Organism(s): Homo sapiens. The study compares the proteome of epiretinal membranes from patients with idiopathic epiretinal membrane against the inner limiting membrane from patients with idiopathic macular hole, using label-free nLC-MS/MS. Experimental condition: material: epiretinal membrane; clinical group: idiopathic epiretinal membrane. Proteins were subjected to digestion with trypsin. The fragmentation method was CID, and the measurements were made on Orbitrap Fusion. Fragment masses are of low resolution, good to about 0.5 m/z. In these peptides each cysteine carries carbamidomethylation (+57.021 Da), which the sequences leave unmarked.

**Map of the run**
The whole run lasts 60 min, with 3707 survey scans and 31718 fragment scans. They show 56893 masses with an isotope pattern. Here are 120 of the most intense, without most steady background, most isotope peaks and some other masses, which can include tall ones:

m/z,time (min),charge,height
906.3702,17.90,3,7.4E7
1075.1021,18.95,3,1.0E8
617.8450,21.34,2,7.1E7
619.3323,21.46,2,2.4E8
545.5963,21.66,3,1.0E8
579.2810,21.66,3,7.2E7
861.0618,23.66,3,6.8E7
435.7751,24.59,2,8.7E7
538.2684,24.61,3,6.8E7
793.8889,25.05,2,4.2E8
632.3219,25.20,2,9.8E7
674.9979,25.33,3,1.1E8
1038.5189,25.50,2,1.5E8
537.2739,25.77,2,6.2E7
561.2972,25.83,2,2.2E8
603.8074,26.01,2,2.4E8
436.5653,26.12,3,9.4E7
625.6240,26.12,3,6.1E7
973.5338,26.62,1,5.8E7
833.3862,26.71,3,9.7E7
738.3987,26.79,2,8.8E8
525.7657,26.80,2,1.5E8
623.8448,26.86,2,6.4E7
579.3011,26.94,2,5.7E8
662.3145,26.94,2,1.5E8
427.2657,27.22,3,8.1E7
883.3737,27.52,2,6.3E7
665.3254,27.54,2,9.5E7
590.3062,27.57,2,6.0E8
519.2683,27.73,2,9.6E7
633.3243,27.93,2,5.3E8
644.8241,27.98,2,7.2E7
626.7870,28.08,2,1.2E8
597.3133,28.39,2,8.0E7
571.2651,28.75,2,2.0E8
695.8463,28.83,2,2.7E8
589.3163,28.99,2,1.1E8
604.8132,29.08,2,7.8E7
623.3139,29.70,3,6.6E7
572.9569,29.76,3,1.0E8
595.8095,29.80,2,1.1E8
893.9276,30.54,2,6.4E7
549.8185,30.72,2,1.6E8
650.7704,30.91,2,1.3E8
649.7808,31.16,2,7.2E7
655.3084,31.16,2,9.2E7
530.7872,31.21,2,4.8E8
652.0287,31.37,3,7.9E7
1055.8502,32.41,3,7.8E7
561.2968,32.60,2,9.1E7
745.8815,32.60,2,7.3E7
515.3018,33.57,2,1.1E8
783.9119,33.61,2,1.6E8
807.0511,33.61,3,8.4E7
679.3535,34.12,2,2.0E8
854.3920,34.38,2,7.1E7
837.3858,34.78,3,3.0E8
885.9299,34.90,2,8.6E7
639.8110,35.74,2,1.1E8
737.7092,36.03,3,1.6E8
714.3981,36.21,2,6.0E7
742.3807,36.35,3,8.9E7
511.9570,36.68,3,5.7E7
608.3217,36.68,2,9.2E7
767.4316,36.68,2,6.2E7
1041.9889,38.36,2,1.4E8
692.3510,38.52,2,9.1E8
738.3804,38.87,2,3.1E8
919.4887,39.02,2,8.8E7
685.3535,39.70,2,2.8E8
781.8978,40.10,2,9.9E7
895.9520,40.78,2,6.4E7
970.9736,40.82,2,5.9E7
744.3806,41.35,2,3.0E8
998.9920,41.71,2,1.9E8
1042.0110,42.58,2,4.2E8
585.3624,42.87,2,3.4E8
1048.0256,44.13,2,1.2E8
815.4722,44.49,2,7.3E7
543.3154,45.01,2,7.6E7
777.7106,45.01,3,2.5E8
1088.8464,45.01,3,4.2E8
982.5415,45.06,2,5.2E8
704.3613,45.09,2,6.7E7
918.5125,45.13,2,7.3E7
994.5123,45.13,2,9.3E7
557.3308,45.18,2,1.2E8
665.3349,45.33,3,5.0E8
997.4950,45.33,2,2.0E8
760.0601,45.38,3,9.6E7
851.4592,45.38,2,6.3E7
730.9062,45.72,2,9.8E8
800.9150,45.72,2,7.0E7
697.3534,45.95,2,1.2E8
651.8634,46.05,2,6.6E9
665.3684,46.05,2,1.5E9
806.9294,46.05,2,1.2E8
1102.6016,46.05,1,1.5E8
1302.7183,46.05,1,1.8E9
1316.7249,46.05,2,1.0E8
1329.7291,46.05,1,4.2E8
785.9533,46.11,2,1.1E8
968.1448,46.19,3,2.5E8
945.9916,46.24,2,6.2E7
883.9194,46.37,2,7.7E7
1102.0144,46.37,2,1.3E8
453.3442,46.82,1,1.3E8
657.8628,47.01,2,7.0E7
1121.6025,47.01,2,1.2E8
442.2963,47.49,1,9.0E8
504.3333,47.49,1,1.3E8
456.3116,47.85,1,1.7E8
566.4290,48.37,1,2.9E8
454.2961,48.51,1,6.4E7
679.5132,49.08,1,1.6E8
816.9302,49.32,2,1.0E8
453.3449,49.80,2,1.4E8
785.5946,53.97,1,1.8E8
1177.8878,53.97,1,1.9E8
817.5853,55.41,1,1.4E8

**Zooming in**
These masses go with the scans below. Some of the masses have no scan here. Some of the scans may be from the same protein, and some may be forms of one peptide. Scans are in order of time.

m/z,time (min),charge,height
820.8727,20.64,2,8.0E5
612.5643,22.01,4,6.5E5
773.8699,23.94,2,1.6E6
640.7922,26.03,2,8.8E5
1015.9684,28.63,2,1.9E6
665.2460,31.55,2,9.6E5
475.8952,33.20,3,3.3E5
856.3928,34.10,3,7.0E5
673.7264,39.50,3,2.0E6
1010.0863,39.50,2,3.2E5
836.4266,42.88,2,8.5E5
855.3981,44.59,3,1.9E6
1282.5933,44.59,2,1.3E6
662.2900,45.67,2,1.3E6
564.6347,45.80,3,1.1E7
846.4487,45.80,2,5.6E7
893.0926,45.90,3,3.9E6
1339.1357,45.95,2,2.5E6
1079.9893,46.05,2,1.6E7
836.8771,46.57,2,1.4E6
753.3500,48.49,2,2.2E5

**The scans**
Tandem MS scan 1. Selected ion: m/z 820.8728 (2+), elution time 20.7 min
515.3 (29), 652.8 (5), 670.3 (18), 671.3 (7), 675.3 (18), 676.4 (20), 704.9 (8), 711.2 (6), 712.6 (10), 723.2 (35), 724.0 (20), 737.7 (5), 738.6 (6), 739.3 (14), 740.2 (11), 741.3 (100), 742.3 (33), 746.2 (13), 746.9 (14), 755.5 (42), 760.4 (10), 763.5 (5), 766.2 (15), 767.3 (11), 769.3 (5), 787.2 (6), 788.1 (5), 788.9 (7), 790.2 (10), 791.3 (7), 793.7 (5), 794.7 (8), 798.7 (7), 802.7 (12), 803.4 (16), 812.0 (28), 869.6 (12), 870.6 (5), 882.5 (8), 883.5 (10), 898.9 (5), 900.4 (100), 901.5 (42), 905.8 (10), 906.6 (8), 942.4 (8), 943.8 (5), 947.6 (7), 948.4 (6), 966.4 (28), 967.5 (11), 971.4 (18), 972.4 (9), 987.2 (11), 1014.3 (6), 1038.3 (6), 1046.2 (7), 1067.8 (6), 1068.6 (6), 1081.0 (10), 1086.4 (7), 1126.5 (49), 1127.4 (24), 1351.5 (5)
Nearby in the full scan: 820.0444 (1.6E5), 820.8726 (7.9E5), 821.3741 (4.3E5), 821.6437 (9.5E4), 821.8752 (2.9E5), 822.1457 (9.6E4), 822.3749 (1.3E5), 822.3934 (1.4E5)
Peak annotations:
mz,ion
515.3,y5
675.3,y6
803.4,y7
900.4,y8
971.4,y9
1086.4,y10
670.3,b6
741.3,b7
966.4,b9
1126.5,b10
1351.5,b12
676.4,b12^2
704.9,b13^2
755.5,b14^2
882.5,y8-H2O
883.5,y8-NH3
1068.6,y10-H2O
948.4,b9-H2O
812.0,precursor-H2O^2
671.3,b6+i
742.3,b7+i
901.5,y8+i
967.5,b9+i
972.4,y9+i
1127.4,b10+i
Potential peptides:
1. HSQTTDAPQCPQGTL, 99%
Source protein: Collagen alpha-5(IV) chain (COL4A5, P29400)

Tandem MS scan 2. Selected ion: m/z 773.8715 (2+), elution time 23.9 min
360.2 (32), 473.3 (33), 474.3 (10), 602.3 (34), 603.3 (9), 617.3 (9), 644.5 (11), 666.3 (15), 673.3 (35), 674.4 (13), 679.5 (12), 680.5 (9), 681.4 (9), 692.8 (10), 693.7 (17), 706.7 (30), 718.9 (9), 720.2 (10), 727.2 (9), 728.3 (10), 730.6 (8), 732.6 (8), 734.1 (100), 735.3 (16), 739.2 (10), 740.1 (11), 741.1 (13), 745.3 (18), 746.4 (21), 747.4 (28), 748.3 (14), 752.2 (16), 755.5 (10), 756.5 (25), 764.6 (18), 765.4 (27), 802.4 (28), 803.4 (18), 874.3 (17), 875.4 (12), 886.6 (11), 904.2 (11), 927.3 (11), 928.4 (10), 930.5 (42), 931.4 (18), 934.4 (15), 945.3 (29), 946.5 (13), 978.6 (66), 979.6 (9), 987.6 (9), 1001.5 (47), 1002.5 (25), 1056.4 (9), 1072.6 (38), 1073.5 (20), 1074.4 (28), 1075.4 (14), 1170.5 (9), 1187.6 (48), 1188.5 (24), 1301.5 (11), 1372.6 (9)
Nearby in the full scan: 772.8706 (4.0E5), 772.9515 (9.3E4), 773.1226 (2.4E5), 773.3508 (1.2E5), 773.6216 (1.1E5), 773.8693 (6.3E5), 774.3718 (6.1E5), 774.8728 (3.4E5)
Peak annotations:
mz,ion
360.2,y3
473.3,y4
602.3,y5
673.3,y6
802.4,y7
930.5,y8
1001.5,y9
1072.6,y10
644.5,y12^2
617.3,b7
745.3,b8
874.3,b9
945.3,b10
1074.4,b11
1187.6,b12
1301.5,b13
1372.6,b14
728.3,b8-NH3
1056.4,b11-H2O
1170.5,b12-NH3
474.3,y4+i
603.3,y5+i
674.4,y6+i
803.4,y7+i
875.4,b9+i
931.4,y8+i
946.5,b10+i
1002.5,y9+i
1073.5,y10+i
1075.4,b11+i
1188.5,b12+i
Potential peptides:
1. GMASQAAQEAEINAR, 99%
Source protein: Laminin subunit gamma-1 (LAMC1, P11047)

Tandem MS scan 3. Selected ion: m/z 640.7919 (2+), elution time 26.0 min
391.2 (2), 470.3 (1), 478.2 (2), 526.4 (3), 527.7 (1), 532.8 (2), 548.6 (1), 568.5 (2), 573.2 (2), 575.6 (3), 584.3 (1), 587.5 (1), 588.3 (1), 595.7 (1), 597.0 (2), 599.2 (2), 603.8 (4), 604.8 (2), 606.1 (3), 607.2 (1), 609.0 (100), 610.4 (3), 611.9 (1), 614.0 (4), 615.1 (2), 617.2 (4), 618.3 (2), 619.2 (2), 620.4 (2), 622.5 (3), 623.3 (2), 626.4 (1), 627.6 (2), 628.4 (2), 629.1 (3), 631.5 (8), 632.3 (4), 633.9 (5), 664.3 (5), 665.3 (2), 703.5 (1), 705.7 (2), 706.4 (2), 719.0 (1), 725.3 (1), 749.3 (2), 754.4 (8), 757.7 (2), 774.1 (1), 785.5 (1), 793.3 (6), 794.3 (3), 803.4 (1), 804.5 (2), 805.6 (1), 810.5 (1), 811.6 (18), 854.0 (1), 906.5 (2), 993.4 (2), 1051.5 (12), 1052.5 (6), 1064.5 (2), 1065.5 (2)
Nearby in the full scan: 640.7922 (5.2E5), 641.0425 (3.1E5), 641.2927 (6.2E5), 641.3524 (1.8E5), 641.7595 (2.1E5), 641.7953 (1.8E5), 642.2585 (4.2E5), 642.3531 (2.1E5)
Peak annotations:
mz,ion
478.2,y4
664.3,y5
793.3,y6
1064.5,y9
532.8,y9^2
617.2,b6
618.3,b6+i
665.3,y5+i
794.3,y6+i
1065.5,y9+i
Potential peptides:
1. SEASLEWSSER, 90%
Source protein: Laminin subunit gamma-1 (LAMC1, P11047)

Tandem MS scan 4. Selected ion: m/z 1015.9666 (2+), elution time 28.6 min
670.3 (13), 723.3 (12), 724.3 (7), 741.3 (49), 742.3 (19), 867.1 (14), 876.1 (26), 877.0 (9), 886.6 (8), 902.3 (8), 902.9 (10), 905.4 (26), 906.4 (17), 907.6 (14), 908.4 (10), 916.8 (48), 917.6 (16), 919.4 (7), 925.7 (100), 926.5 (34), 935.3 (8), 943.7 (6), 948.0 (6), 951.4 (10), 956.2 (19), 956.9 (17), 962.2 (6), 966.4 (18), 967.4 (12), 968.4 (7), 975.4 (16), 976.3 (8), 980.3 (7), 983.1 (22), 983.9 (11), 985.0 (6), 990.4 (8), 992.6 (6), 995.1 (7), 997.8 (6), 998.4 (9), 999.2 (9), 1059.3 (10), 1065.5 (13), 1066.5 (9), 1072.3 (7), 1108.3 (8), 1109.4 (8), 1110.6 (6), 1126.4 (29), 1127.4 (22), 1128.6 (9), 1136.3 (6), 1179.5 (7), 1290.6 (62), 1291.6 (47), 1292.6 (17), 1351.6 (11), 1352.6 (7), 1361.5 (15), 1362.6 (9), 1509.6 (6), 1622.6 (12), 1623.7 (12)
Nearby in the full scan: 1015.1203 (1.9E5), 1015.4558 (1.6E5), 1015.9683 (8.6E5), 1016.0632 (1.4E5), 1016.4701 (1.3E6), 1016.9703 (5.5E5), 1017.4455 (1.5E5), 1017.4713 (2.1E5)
Compared with scan 1, this peptide measures about 390.19 Da heavier. The peaks in common include scan 1's b6, b7, b9, b10 and b12. Moved by the same mass: that scan's y5 to 905.4 (y8 here), y6 to 1065.5 (y9 here), y8 to 1290.6 (y11 here), y9 to 1361.5 (y12 here).
Peak annotations:
mz,ion
905.4,y8
1065.5,y9
1290.6,y11
1361.5,y12
670.3,b6
741.3,b7
966.4,b9
1126.4,b10
1351.6,b12
1509.6,b14
1622.6,b15
876.1,b16^2
925.7,b17^2
723.3,b7-H2O
1108.3,b10-H2O
742.3,b7+i
906.4,y8+i
967.4,b9+i
1066.5,y9+i
1127.4,b10+i
1291.6,y11+i
1352.6,b12+i
1362.6,y12+i
1623.7,b15+i
Potential peptides:
1. HSQTTDAPQCPQGTLQVY, 99%
Source protein: Collagen alpha-5(IV) chain (COL4A5, P29400)

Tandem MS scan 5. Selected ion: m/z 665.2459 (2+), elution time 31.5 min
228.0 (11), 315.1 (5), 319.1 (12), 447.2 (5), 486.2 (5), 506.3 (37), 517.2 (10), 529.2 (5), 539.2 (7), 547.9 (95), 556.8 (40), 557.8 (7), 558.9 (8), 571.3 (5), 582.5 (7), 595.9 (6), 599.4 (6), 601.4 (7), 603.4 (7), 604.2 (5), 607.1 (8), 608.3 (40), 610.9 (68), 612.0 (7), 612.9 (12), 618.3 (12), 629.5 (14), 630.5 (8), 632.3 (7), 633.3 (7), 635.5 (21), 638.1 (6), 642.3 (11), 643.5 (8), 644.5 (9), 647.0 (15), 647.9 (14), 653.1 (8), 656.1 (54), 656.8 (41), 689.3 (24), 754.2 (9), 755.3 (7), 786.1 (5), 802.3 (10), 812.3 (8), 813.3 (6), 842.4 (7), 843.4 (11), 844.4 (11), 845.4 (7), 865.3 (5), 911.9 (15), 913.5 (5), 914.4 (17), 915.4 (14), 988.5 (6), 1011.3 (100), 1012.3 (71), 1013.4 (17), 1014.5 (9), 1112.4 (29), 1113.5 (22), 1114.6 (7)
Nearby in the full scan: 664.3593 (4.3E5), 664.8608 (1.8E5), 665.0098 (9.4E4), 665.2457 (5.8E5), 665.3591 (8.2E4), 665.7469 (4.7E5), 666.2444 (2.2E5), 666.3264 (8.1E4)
Peak annotations:
mz,ion
447.2,y4
607.1,y5
754.2,y6
914.4,y7
1011.3,y8
506.3,y8^2
1112.4,y9
556.8,y9^2
319.1,b3
612.9,b10^2
547.9,y9-H2O^2
865.3,b7-H2O
656.1,precursor-H2O^2
1012.3,y8+i
1113.5,y9+i
Potential peptides:
1. GCTPCFCFGHS, 99%
Source protein: Laminin subunit gamma-1 (LAMC1, P11047)

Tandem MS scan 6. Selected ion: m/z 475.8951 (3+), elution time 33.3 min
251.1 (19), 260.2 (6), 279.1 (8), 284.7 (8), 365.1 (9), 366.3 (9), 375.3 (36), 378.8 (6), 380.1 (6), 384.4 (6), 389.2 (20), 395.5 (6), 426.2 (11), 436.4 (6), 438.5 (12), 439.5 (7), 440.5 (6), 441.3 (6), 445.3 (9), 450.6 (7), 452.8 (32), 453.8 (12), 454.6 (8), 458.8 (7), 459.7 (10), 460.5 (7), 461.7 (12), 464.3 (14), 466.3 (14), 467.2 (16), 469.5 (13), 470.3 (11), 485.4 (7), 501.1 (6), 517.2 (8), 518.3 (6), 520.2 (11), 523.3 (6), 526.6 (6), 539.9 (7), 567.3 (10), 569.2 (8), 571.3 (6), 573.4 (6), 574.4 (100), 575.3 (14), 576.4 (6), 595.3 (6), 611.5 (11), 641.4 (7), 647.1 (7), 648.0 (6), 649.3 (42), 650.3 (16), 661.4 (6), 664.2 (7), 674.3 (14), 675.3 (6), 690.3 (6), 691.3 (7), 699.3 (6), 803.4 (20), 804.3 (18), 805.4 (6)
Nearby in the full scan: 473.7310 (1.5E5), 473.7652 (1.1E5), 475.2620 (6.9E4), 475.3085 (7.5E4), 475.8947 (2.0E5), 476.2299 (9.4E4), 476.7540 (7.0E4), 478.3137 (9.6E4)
Peak annotations:
mz,ion
520.2,y4
649.3,y5
574.4,y9^2
279.1,b2
664.2,b5
389.2,b6^2
251.1,a2
365.1,a3
650.3,y5+i
Potential peptides:
1. DYNRDIEEIMK, 99%
Source protein: Laminin subunit gamma-1 (LAMC1, P11047)

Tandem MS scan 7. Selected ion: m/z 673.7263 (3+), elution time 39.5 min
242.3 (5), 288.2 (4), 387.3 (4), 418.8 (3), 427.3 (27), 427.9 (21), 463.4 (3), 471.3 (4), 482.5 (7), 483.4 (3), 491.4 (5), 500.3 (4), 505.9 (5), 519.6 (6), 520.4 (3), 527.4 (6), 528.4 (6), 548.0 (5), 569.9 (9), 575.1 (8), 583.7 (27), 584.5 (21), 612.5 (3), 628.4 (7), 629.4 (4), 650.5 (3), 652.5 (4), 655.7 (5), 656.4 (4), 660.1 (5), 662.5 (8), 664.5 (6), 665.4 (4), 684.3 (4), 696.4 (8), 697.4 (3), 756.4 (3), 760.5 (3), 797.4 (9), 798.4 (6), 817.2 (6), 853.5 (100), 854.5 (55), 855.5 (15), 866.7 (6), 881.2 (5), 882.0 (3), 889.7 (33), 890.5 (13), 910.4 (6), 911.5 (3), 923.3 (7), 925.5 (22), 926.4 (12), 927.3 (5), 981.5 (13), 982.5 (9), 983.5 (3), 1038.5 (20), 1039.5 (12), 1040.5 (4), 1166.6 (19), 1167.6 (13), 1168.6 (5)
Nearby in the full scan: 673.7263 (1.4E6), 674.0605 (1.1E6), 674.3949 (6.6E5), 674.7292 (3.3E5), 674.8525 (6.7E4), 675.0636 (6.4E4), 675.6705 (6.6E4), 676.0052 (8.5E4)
Peak annotations:
mz,ion
288.2,y2
387.3,y3
500.3,y4
628.4,y5
756.4,y6
853.5,y7
427.3,y7^2
981.5,y8
491.4,y8^2
548.0,y9^2
662.5,y11^2
889.7,y15^2
242.3,b2
696.4,b6
797.4,b7
925.5,b8
463.4,b8^2
1038.5,b9
1166.6,b10
583.7,b10^2
760.5,b13^2
817.2,b14^2
866.7,b15^2
629.4,y5+i
697.4,b6+i
798.4,b7+i
854.5,y7+i
926.4,b8+i
982.5,y8+i
1039.5,b9+i
1167.6,b10+i
Potential peptides:
1. LKPEDITQIQPQQLVLR, 99%
Source protein: Integrin beta-1 (ITGB1, P05556)

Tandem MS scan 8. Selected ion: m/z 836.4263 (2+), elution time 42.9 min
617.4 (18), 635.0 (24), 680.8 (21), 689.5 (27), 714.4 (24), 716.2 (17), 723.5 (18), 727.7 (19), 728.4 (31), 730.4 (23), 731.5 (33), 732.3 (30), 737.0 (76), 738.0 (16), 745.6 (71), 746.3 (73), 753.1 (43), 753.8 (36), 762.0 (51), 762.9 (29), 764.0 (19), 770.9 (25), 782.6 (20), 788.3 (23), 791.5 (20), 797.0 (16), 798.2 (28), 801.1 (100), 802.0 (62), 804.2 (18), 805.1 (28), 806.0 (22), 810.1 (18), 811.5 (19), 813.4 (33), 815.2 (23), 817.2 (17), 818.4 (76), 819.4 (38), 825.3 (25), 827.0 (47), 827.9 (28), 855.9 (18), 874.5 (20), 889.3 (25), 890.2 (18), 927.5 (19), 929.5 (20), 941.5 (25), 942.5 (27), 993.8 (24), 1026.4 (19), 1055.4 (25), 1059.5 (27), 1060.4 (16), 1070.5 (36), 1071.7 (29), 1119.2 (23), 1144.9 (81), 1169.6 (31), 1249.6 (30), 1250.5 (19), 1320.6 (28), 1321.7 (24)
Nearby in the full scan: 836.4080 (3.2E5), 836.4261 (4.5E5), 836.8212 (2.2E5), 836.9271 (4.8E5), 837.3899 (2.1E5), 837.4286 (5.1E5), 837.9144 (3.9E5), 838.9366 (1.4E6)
Peak annotations:
mz,ion
927.5,y9
1055.4,y10
617.4,b5
745.6,b6
889.3,b8
1249.6,b11
1320.6,b12
728.4,b6-NH3
1250.5,b11+i
1321.7,b12+i
Potential peptides:
1. IKDFLQGSSCIAGIY, 99%
Source protein: Desmoplakin (DSP, P15924)

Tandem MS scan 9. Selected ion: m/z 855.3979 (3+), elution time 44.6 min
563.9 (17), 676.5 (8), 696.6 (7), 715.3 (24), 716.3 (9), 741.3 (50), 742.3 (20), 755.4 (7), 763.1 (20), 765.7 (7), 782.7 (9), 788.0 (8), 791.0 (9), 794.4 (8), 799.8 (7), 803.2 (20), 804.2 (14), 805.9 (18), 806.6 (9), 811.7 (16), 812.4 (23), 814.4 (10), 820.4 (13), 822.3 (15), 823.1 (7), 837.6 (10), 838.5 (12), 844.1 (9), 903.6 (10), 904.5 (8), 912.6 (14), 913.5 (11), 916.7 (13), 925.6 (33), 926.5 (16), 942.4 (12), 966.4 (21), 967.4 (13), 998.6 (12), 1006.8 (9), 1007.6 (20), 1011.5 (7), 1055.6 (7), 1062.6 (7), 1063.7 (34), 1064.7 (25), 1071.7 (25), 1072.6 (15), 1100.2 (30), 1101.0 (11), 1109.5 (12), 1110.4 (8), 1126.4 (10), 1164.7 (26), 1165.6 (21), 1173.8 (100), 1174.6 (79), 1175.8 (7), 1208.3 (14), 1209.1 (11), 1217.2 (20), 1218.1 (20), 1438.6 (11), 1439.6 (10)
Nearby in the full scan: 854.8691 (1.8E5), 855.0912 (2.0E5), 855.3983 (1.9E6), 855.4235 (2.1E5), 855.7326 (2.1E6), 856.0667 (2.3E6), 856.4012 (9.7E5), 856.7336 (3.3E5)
Compared with scan 4, this peptide measures about 533.25 Da heavier. Shared peaks include scan 4's b7, b9, b10 and b17^2. Moved by the same mass: scan 4's y8 to 1438.6 (y13 here).
Peak annotations:
mz,ion
715.3,y6
814.4,y7
942.4,y8
1055.6,y9
1438.6,y13
741.3,b7
838.5,b8
966.4,b9
1126.4,b10
563.9,b10^2
676.5,b12^2
755.4,b14^2
811.7,b15^2
925.6,b17^2
1071.7,b19^2
1100.2,b20^2
1173.8,b21^2
1217.2,b22^2
820.4,b8-H2O
1109.5,b10-NH3
1062.6,b19-H2O^2
716.3,y6+i
742.3,b7+i
967.4,b9+i
1110.4,b10-NH3+i
1439.6,y13+i
Potential peptides:
1. HSQTTDAPQCPQGTLQVYEGFSL, 99%
Source protein: Collagen alpha-5(IV) chain (COL4A5, P29400)

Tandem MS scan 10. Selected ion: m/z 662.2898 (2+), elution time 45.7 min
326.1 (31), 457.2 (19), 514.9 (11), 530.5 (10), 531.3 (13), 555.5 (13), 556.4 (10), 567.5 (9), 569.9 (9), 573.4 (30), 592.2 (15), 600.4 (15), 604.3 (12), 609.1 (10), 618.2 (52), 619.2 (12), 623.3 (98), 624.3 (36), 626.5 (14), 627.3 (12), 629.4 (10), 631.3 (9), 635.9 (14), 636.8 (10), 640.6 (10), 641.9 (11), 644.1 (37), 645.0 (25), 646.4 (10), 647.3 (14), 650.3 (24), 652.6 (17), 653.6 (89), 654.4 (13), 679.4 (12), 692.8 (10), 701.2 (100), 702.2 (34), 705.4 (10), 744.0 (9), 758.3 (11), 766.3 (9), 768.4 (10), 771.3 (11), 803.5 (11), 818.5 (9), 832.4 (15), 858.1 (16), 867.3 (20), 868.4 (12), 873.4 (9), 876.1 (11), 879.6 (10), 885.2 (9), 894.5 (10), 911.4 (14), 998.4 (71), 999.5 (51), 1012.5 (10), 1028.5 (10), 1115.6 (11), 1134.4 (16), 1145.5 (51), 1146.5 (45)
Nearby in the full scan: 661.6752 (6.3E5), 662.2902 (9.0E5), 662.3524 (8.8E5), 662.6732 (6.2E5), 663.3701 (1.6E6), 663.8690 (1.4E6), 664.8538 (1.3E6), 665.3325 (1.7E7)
Peak annotations:
mz,ion
326.1,y2
457.2,y3
701.2,y5
832.4,y6
623.3,b5
867.3,b7
998.4,b8
1145.5,b9
653.6,precursor-H2O^2
624.3,b5+i
702.2,y5+i
868.4,b7+i
999.5,b8+i
1146.5,b9+i
Potential peptides:
1. RFSTMPFMFC, 99%
Source protein: Collagen alpha-5(IV) chain (COL4A5, P29400)

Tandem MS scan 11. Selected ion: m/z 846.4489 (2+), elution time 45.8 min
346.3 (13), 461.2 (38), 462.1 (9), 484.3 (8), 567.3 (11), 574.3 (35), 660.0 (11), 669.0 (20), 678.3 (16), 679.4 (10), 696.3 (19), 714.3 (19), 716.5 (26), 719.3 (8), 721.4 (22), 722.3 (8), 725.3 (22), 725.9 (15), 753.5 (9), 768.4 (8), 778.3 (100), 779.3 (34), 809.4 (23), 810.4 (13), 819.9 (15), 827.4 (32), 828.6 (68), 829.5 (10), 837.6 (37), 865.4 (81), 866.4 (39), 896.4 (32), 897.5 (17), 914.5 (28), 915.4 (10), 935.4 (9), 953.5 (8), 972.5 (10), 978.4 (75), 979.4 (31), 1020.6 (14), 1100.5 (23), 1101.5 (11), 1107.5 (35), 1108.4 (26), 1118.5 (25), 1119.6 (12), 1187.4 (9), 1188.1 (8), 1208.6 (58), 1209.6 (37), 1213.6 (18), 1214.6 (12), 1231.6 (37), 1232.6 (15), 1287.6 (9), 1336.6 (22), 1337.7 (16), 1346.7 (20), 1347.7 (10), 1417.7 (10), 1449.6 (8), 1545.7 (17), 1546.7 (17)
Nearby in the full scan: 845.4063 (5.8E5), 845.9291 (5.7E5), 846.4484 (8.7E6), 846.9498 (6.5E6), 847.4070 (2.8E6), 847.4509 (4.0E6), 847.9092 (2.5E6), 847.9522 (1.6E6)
Peak annotations:
mz,ion
346.3,y3
461.2,y4
574.3,y5
721.4,y6
778.3,y7
865.4,y8
978.4,y9
1107.5,y10
1208.6,y11
1336.6,y12
669.0,y12^2
1449.6,y13
725.3,y13^2
484.3,b4
714.3,b6
827.4,b7
914.5,b8
1118.5,b10
1231.6,b11
1346.7,b12
1417.7,b13
1545.7,b14
716.5,y13-H2O^2
567.3,b5-H2O
696.3,b6-H2O
809.4,b7-H2O
896.4,b8-H2O
953.5,b9-H2O
1100.5,b10-H2O
1213.6,b11-H2O
837.6,precursor-H2O^2
462.1,y4+i
722.3,y6+i
779.3,y7+i
866.4,y8+i
897.5,b8-H2O+i
915.4,b8+i
979.4,y9+i
1108.4,y10+i
1119.6,b10+i
1209.6,y11+i
1232.6,b11+i
1337.7,y12+i
1347.7,b12+i
1546.7,b14+i
Potential peptides:
1. ELLQTELSGFLDAQK, 99%
Source protein: Protein S100-A1 (S100A1, P23297)

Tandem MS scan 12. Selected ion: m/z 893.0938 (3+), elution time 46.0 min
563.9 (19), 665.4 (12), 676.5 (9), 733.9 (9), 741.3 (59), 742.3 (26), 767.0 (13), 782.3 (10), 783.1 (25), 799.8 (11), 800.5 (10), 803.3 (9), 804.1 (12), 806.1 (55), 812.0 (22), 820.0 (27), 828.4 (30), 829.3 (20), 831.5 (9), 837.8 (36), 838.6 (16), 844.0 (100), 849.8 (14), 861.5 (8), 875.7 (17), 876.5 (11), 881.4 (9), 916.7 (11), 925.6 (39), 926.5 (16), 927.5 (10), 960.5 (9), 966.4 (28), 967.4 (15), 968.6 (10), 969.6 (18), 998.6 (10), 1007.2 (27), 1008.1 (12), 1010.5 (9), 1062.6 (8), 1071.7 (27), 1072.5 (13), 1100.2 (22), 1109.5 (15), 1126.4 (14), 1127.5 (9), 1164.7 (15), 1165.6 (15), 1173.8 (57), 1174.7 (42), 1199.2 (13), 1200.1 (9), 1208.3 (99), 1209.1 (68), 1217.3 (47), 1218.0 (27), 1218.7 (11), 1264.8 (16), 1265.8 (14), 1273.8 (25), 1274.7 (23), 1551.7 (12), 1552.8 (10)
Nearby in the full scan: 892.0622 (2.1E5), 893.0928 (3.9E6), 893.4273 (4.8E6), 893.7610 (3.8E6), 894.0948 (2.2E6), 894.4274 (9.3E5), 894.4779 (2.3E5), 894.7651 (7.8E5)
Relative to scan 9, the neutral mass is about 113.09 Da heavier. The peaks in common include scan 9's b10^2, b12^2, b15^2, b17^2, b19^2, b20^2, b21^2 and b22^2. Moved by the same mass: scan 9's y6 to 828.4 (y7 here), y13 to 1551.7 (y14 here).
Peak annotations:
mz,ion
665.4,y6
828.4,y7
1551.7,y14
741.3,b7
966.4,b9
1126.4,b10
563.9,b10^2
676.5,b12^2
812.0,b15^2
925.6,b17^2
1007.2,b18^2
1071.7,b19^2
1100.2,b20^2
1173.8,b21^2
1217.3,b22^2
1273.8,b23^2
1164.7,b21-H2O^2
1208.3,b22-H2O^2
742.3,b7+i
829.3,y7+i
967.4,b9+i
1127.5,b10+i
1552.8,y14+i
Potential peptides:
1. HSQTTDAPQCPQGTLQVYEGFSLL, 99%
Source protein: Collagen alpha-5(IV) chain (COL4A5, P29400)

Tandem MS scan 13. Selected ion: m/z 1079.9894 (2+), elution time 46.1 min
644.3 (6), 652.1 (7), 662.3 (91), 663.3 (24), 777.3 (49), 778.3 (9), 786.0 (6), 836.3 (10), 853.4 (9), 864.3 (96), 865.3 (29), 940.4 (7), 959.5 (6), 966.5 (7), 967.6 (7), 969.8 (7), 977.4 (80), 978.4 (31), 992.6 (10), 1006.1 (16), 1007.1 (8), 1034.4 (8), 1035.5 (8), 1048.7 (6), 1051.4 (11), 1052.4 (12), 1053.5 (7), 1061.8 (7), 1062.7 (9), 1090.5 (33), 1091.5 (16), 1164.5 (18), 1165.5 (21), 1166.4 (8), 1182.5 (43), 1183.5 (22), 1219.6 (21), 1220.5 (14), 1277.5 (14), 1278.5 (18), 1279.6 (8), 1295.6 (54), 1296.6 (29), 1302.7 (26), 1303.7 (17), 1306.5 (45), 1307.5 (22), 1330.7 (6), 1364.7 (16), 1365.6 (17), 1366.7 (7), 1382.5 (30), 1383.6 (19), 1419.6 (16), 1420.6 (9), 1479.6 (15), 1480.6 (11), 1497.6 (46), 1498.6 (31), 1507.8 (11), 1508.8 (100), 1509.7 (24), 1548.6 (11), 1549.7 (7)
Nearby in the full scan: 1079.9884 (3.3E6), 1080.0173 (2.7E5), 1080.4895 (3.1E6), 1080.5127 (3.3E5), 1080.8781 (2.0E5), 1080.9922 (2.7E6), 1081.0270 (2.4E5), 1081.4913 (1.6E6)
Peak annotations:
mz,ion
662.3,y6
777.3,y7
864.3,y8
977.4,y9
1090.5,y10
1219.6,y11
1306.5,y12
1419.6,y13
1548.6,y14
969.8,y17^2
853.4,b7
940.4,b8
1182.5,b10
1295.6,b11
1382.5,b12
1497.6,b13
644.3,y6-H2O
959.5,y9-H2O
836.3,b7-NH3
1052.4,b9-NH3
1164.5,b10-H2O
1165.5,b10-NH3
1277.5,b11-H2O
1278.5,b11-NH3
1364.7,b12-H2O
1365.6,b12-NH3
1479.6,b13-H2O
1051.4,b9-H2O or y18^2
663.3,y6+i
778.3,y7+i
865.3,y8+i
978.4,y9+i
1053.5,b9-NH3+i
1091.5,y10+i
1166.4,b10-NH3+i
1183.5,b10+i
1220.5,y11+i
1279.6,b11-NH3+i
1296.6,b11+i
1307.5,y12+i
1366.7,b12-NH3+i
1383.6,b12+i
1420.6,y13+i
1498.6,b13+i
1549.7,y14+i
Potential peptides:
1. GYFNEELSEILSDPSDDTK, 99%
Source protein: Desmoplakin (DSP, P15924)

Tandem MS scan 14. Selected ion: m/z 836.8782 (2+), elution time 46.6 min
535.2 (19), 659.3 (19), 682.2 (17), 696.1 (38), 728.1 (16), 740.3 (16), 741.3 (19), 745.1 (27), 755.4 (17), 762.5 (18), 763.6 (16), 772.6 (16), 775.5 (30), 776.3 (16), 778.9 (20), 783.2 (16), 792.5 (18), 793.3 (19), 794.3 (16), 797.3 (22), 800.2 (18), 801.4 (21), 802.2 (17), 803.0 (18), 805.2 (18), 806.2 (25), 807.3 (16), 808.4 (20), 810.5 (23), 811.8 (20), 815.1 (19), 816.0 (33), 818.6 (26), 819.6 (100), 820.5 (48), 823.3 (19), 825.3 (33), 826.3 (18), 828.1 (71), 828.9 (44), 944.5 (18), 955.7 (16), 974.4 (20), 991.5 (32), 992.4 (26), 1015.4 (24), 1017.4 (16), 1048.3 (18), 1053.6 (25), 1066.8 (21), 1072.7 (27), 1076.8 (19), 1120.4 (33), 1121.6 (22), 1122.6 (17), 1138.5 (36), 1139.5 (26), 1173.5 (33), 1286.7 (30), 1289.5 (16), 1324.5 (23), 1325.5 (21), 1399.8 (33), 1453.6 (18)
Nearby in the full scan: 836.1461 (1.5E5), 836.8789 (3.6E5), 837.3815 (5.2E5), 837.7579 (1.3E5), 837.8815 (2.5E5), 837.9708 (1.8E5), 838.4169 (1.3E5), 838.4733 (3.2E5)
Peak annotations:
mz,ion
535.2,y4
682.2,y5
991.5,b9
1138.5,b10
1324.5,b11
1453.6,b12
974.4,b9-NH3
1120.4,b10-H2O
828.1,precursor-H2O^2
992.4,b9+i
1121.6,b10-H2O+i
1139.5,b10+i
1325.5,b11+i
Potential peptides:
1. ALTVACNNFFWENS, 70%
Source protein: Protein S100-A1 (S100A1, P23297), if the peptide is right

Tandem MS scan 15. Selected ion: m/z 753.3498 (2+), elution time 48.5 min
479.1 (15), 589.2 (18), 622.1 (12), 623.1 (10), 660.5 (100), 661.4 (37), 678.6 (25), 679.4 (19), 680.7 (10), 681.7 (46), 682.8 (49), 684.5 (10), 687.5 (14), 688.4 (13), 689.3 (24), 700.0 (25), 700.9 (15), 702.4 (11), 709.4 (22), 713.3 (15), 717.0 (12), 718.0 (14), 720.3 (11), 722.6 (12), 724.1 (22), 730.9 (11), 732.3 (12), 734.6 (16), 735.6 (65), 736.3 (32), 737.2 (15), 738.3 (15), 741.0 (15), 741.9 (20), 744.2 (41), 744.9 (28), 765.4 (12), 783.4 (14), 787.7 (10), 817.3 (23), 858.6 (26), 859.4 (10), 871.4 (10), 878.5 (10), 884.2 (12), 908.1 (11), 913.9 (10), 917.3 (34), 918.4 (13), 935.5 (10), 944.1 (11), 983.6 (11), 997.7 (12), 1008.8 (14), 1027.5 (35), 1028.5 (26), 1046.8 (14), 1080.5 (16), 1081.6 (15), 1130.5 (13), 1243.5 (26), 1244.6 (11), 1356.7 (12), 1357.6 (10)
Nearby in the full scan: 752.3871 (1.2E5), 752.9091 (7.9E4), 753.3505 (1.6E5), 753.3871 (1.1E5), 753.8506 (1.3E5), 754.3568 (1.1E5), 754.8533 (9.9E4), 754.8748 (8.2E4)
Peak annotations:
mz,ion
589.2,y4
702.4,y5
817.3,y6
1027.5,y8
479.1,b4
689.3,b6
917.3,b8
1080.5,b9
1243.5,b10
1356.7,b11
744.2,precursor-H2O^2
918.4,b8+i
1028.5,y8+i
1244.6,b10+i
1357.6,b11+i
Potential peptides:
1. AEDYPIDLYYLM, 99%
Source protein: Integrin beta-1 (ITGB1, P05556)

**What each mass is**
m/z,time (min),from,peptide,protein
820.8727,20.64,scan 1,HSQTTDAPQCPQGTL,COL4A5
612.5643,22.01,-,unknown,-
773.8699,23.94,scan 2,GMASQAAQEAEINAR,LAMC1
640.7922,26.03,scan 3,SEASLEWSSER,LAMC1
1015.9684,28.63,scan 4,HSQTTDAPQCPQGTLQVY,COL4A5
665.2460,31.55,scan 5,GCTPCFCFGHS,LAMC1
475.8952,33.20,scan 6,DYNRDIEEIMK,LAMC1
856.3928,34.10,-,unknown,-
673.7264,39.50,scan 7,LKPEDITQIQPQQLVLR,ITGB1
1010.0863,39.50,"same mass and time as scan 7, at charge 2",LKPEDITQIQPQQLVLR,ITGB1
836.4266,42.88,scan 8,IKDFLQGSSCIAGIY,DSP
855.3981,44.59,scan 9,HSQTTDAPQCPQGTLQVYEGFSL,COL4A5
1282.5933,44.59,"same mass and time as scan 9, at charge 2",HSQTTDAPQCPQGTLQVYEGFSL,COL4A5
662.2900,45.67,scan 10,RFSTMPFMFC,COL4A5
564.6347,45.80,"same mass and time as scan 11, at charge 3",ELLQTELSGFLDAQK,S100A1
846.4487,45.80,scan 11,ELLQTELSGFLDAQK,S100A1
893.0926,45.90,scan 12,HSQTTDAPQCPQGTLQVYEGFSLL,COL4A5
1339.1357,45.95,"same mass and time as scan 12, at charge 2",HSQTTDAPQCPQGTLQVYEGFSLL,COL4A5
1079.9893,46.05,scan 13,GYFNEELSEILSDPSDDTK,DSP
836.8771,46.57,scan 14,ALTVACNNFFWENS (uncertain),"S100A1, if the peptide is right"
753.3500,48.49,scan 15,AEDYPIDLYYLM,ITGB1

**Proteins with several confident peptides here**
- Scans 1, 4, 9, 10 and 12: 5 peptides of Collagen alpha-5(IV) chain (COL4A5, P29400). These scans cover residues 1467-1490 and 1512-1521 of its 1685 residues.
- Scans 2, 3, 5 and 6: 4 peptides of Laminin subunit gamma-1 (LAMC1, P11047). These scans cover residues 491-501, 534-544, 1490-1504 and 1574-1584 of its 1609 residues.
- Scans 7 and 15: 2 peptides of Integrin beta-1 (ITGB1, P05556). These scans cover residues 106-122 and 138-149 of its 798 residues.
- Scans 8 and 13: 2 peptides of Desmoplakin (DSP, P15924). These scans cover residues 2250-2264 and 2395-2413 of its 2871 residues.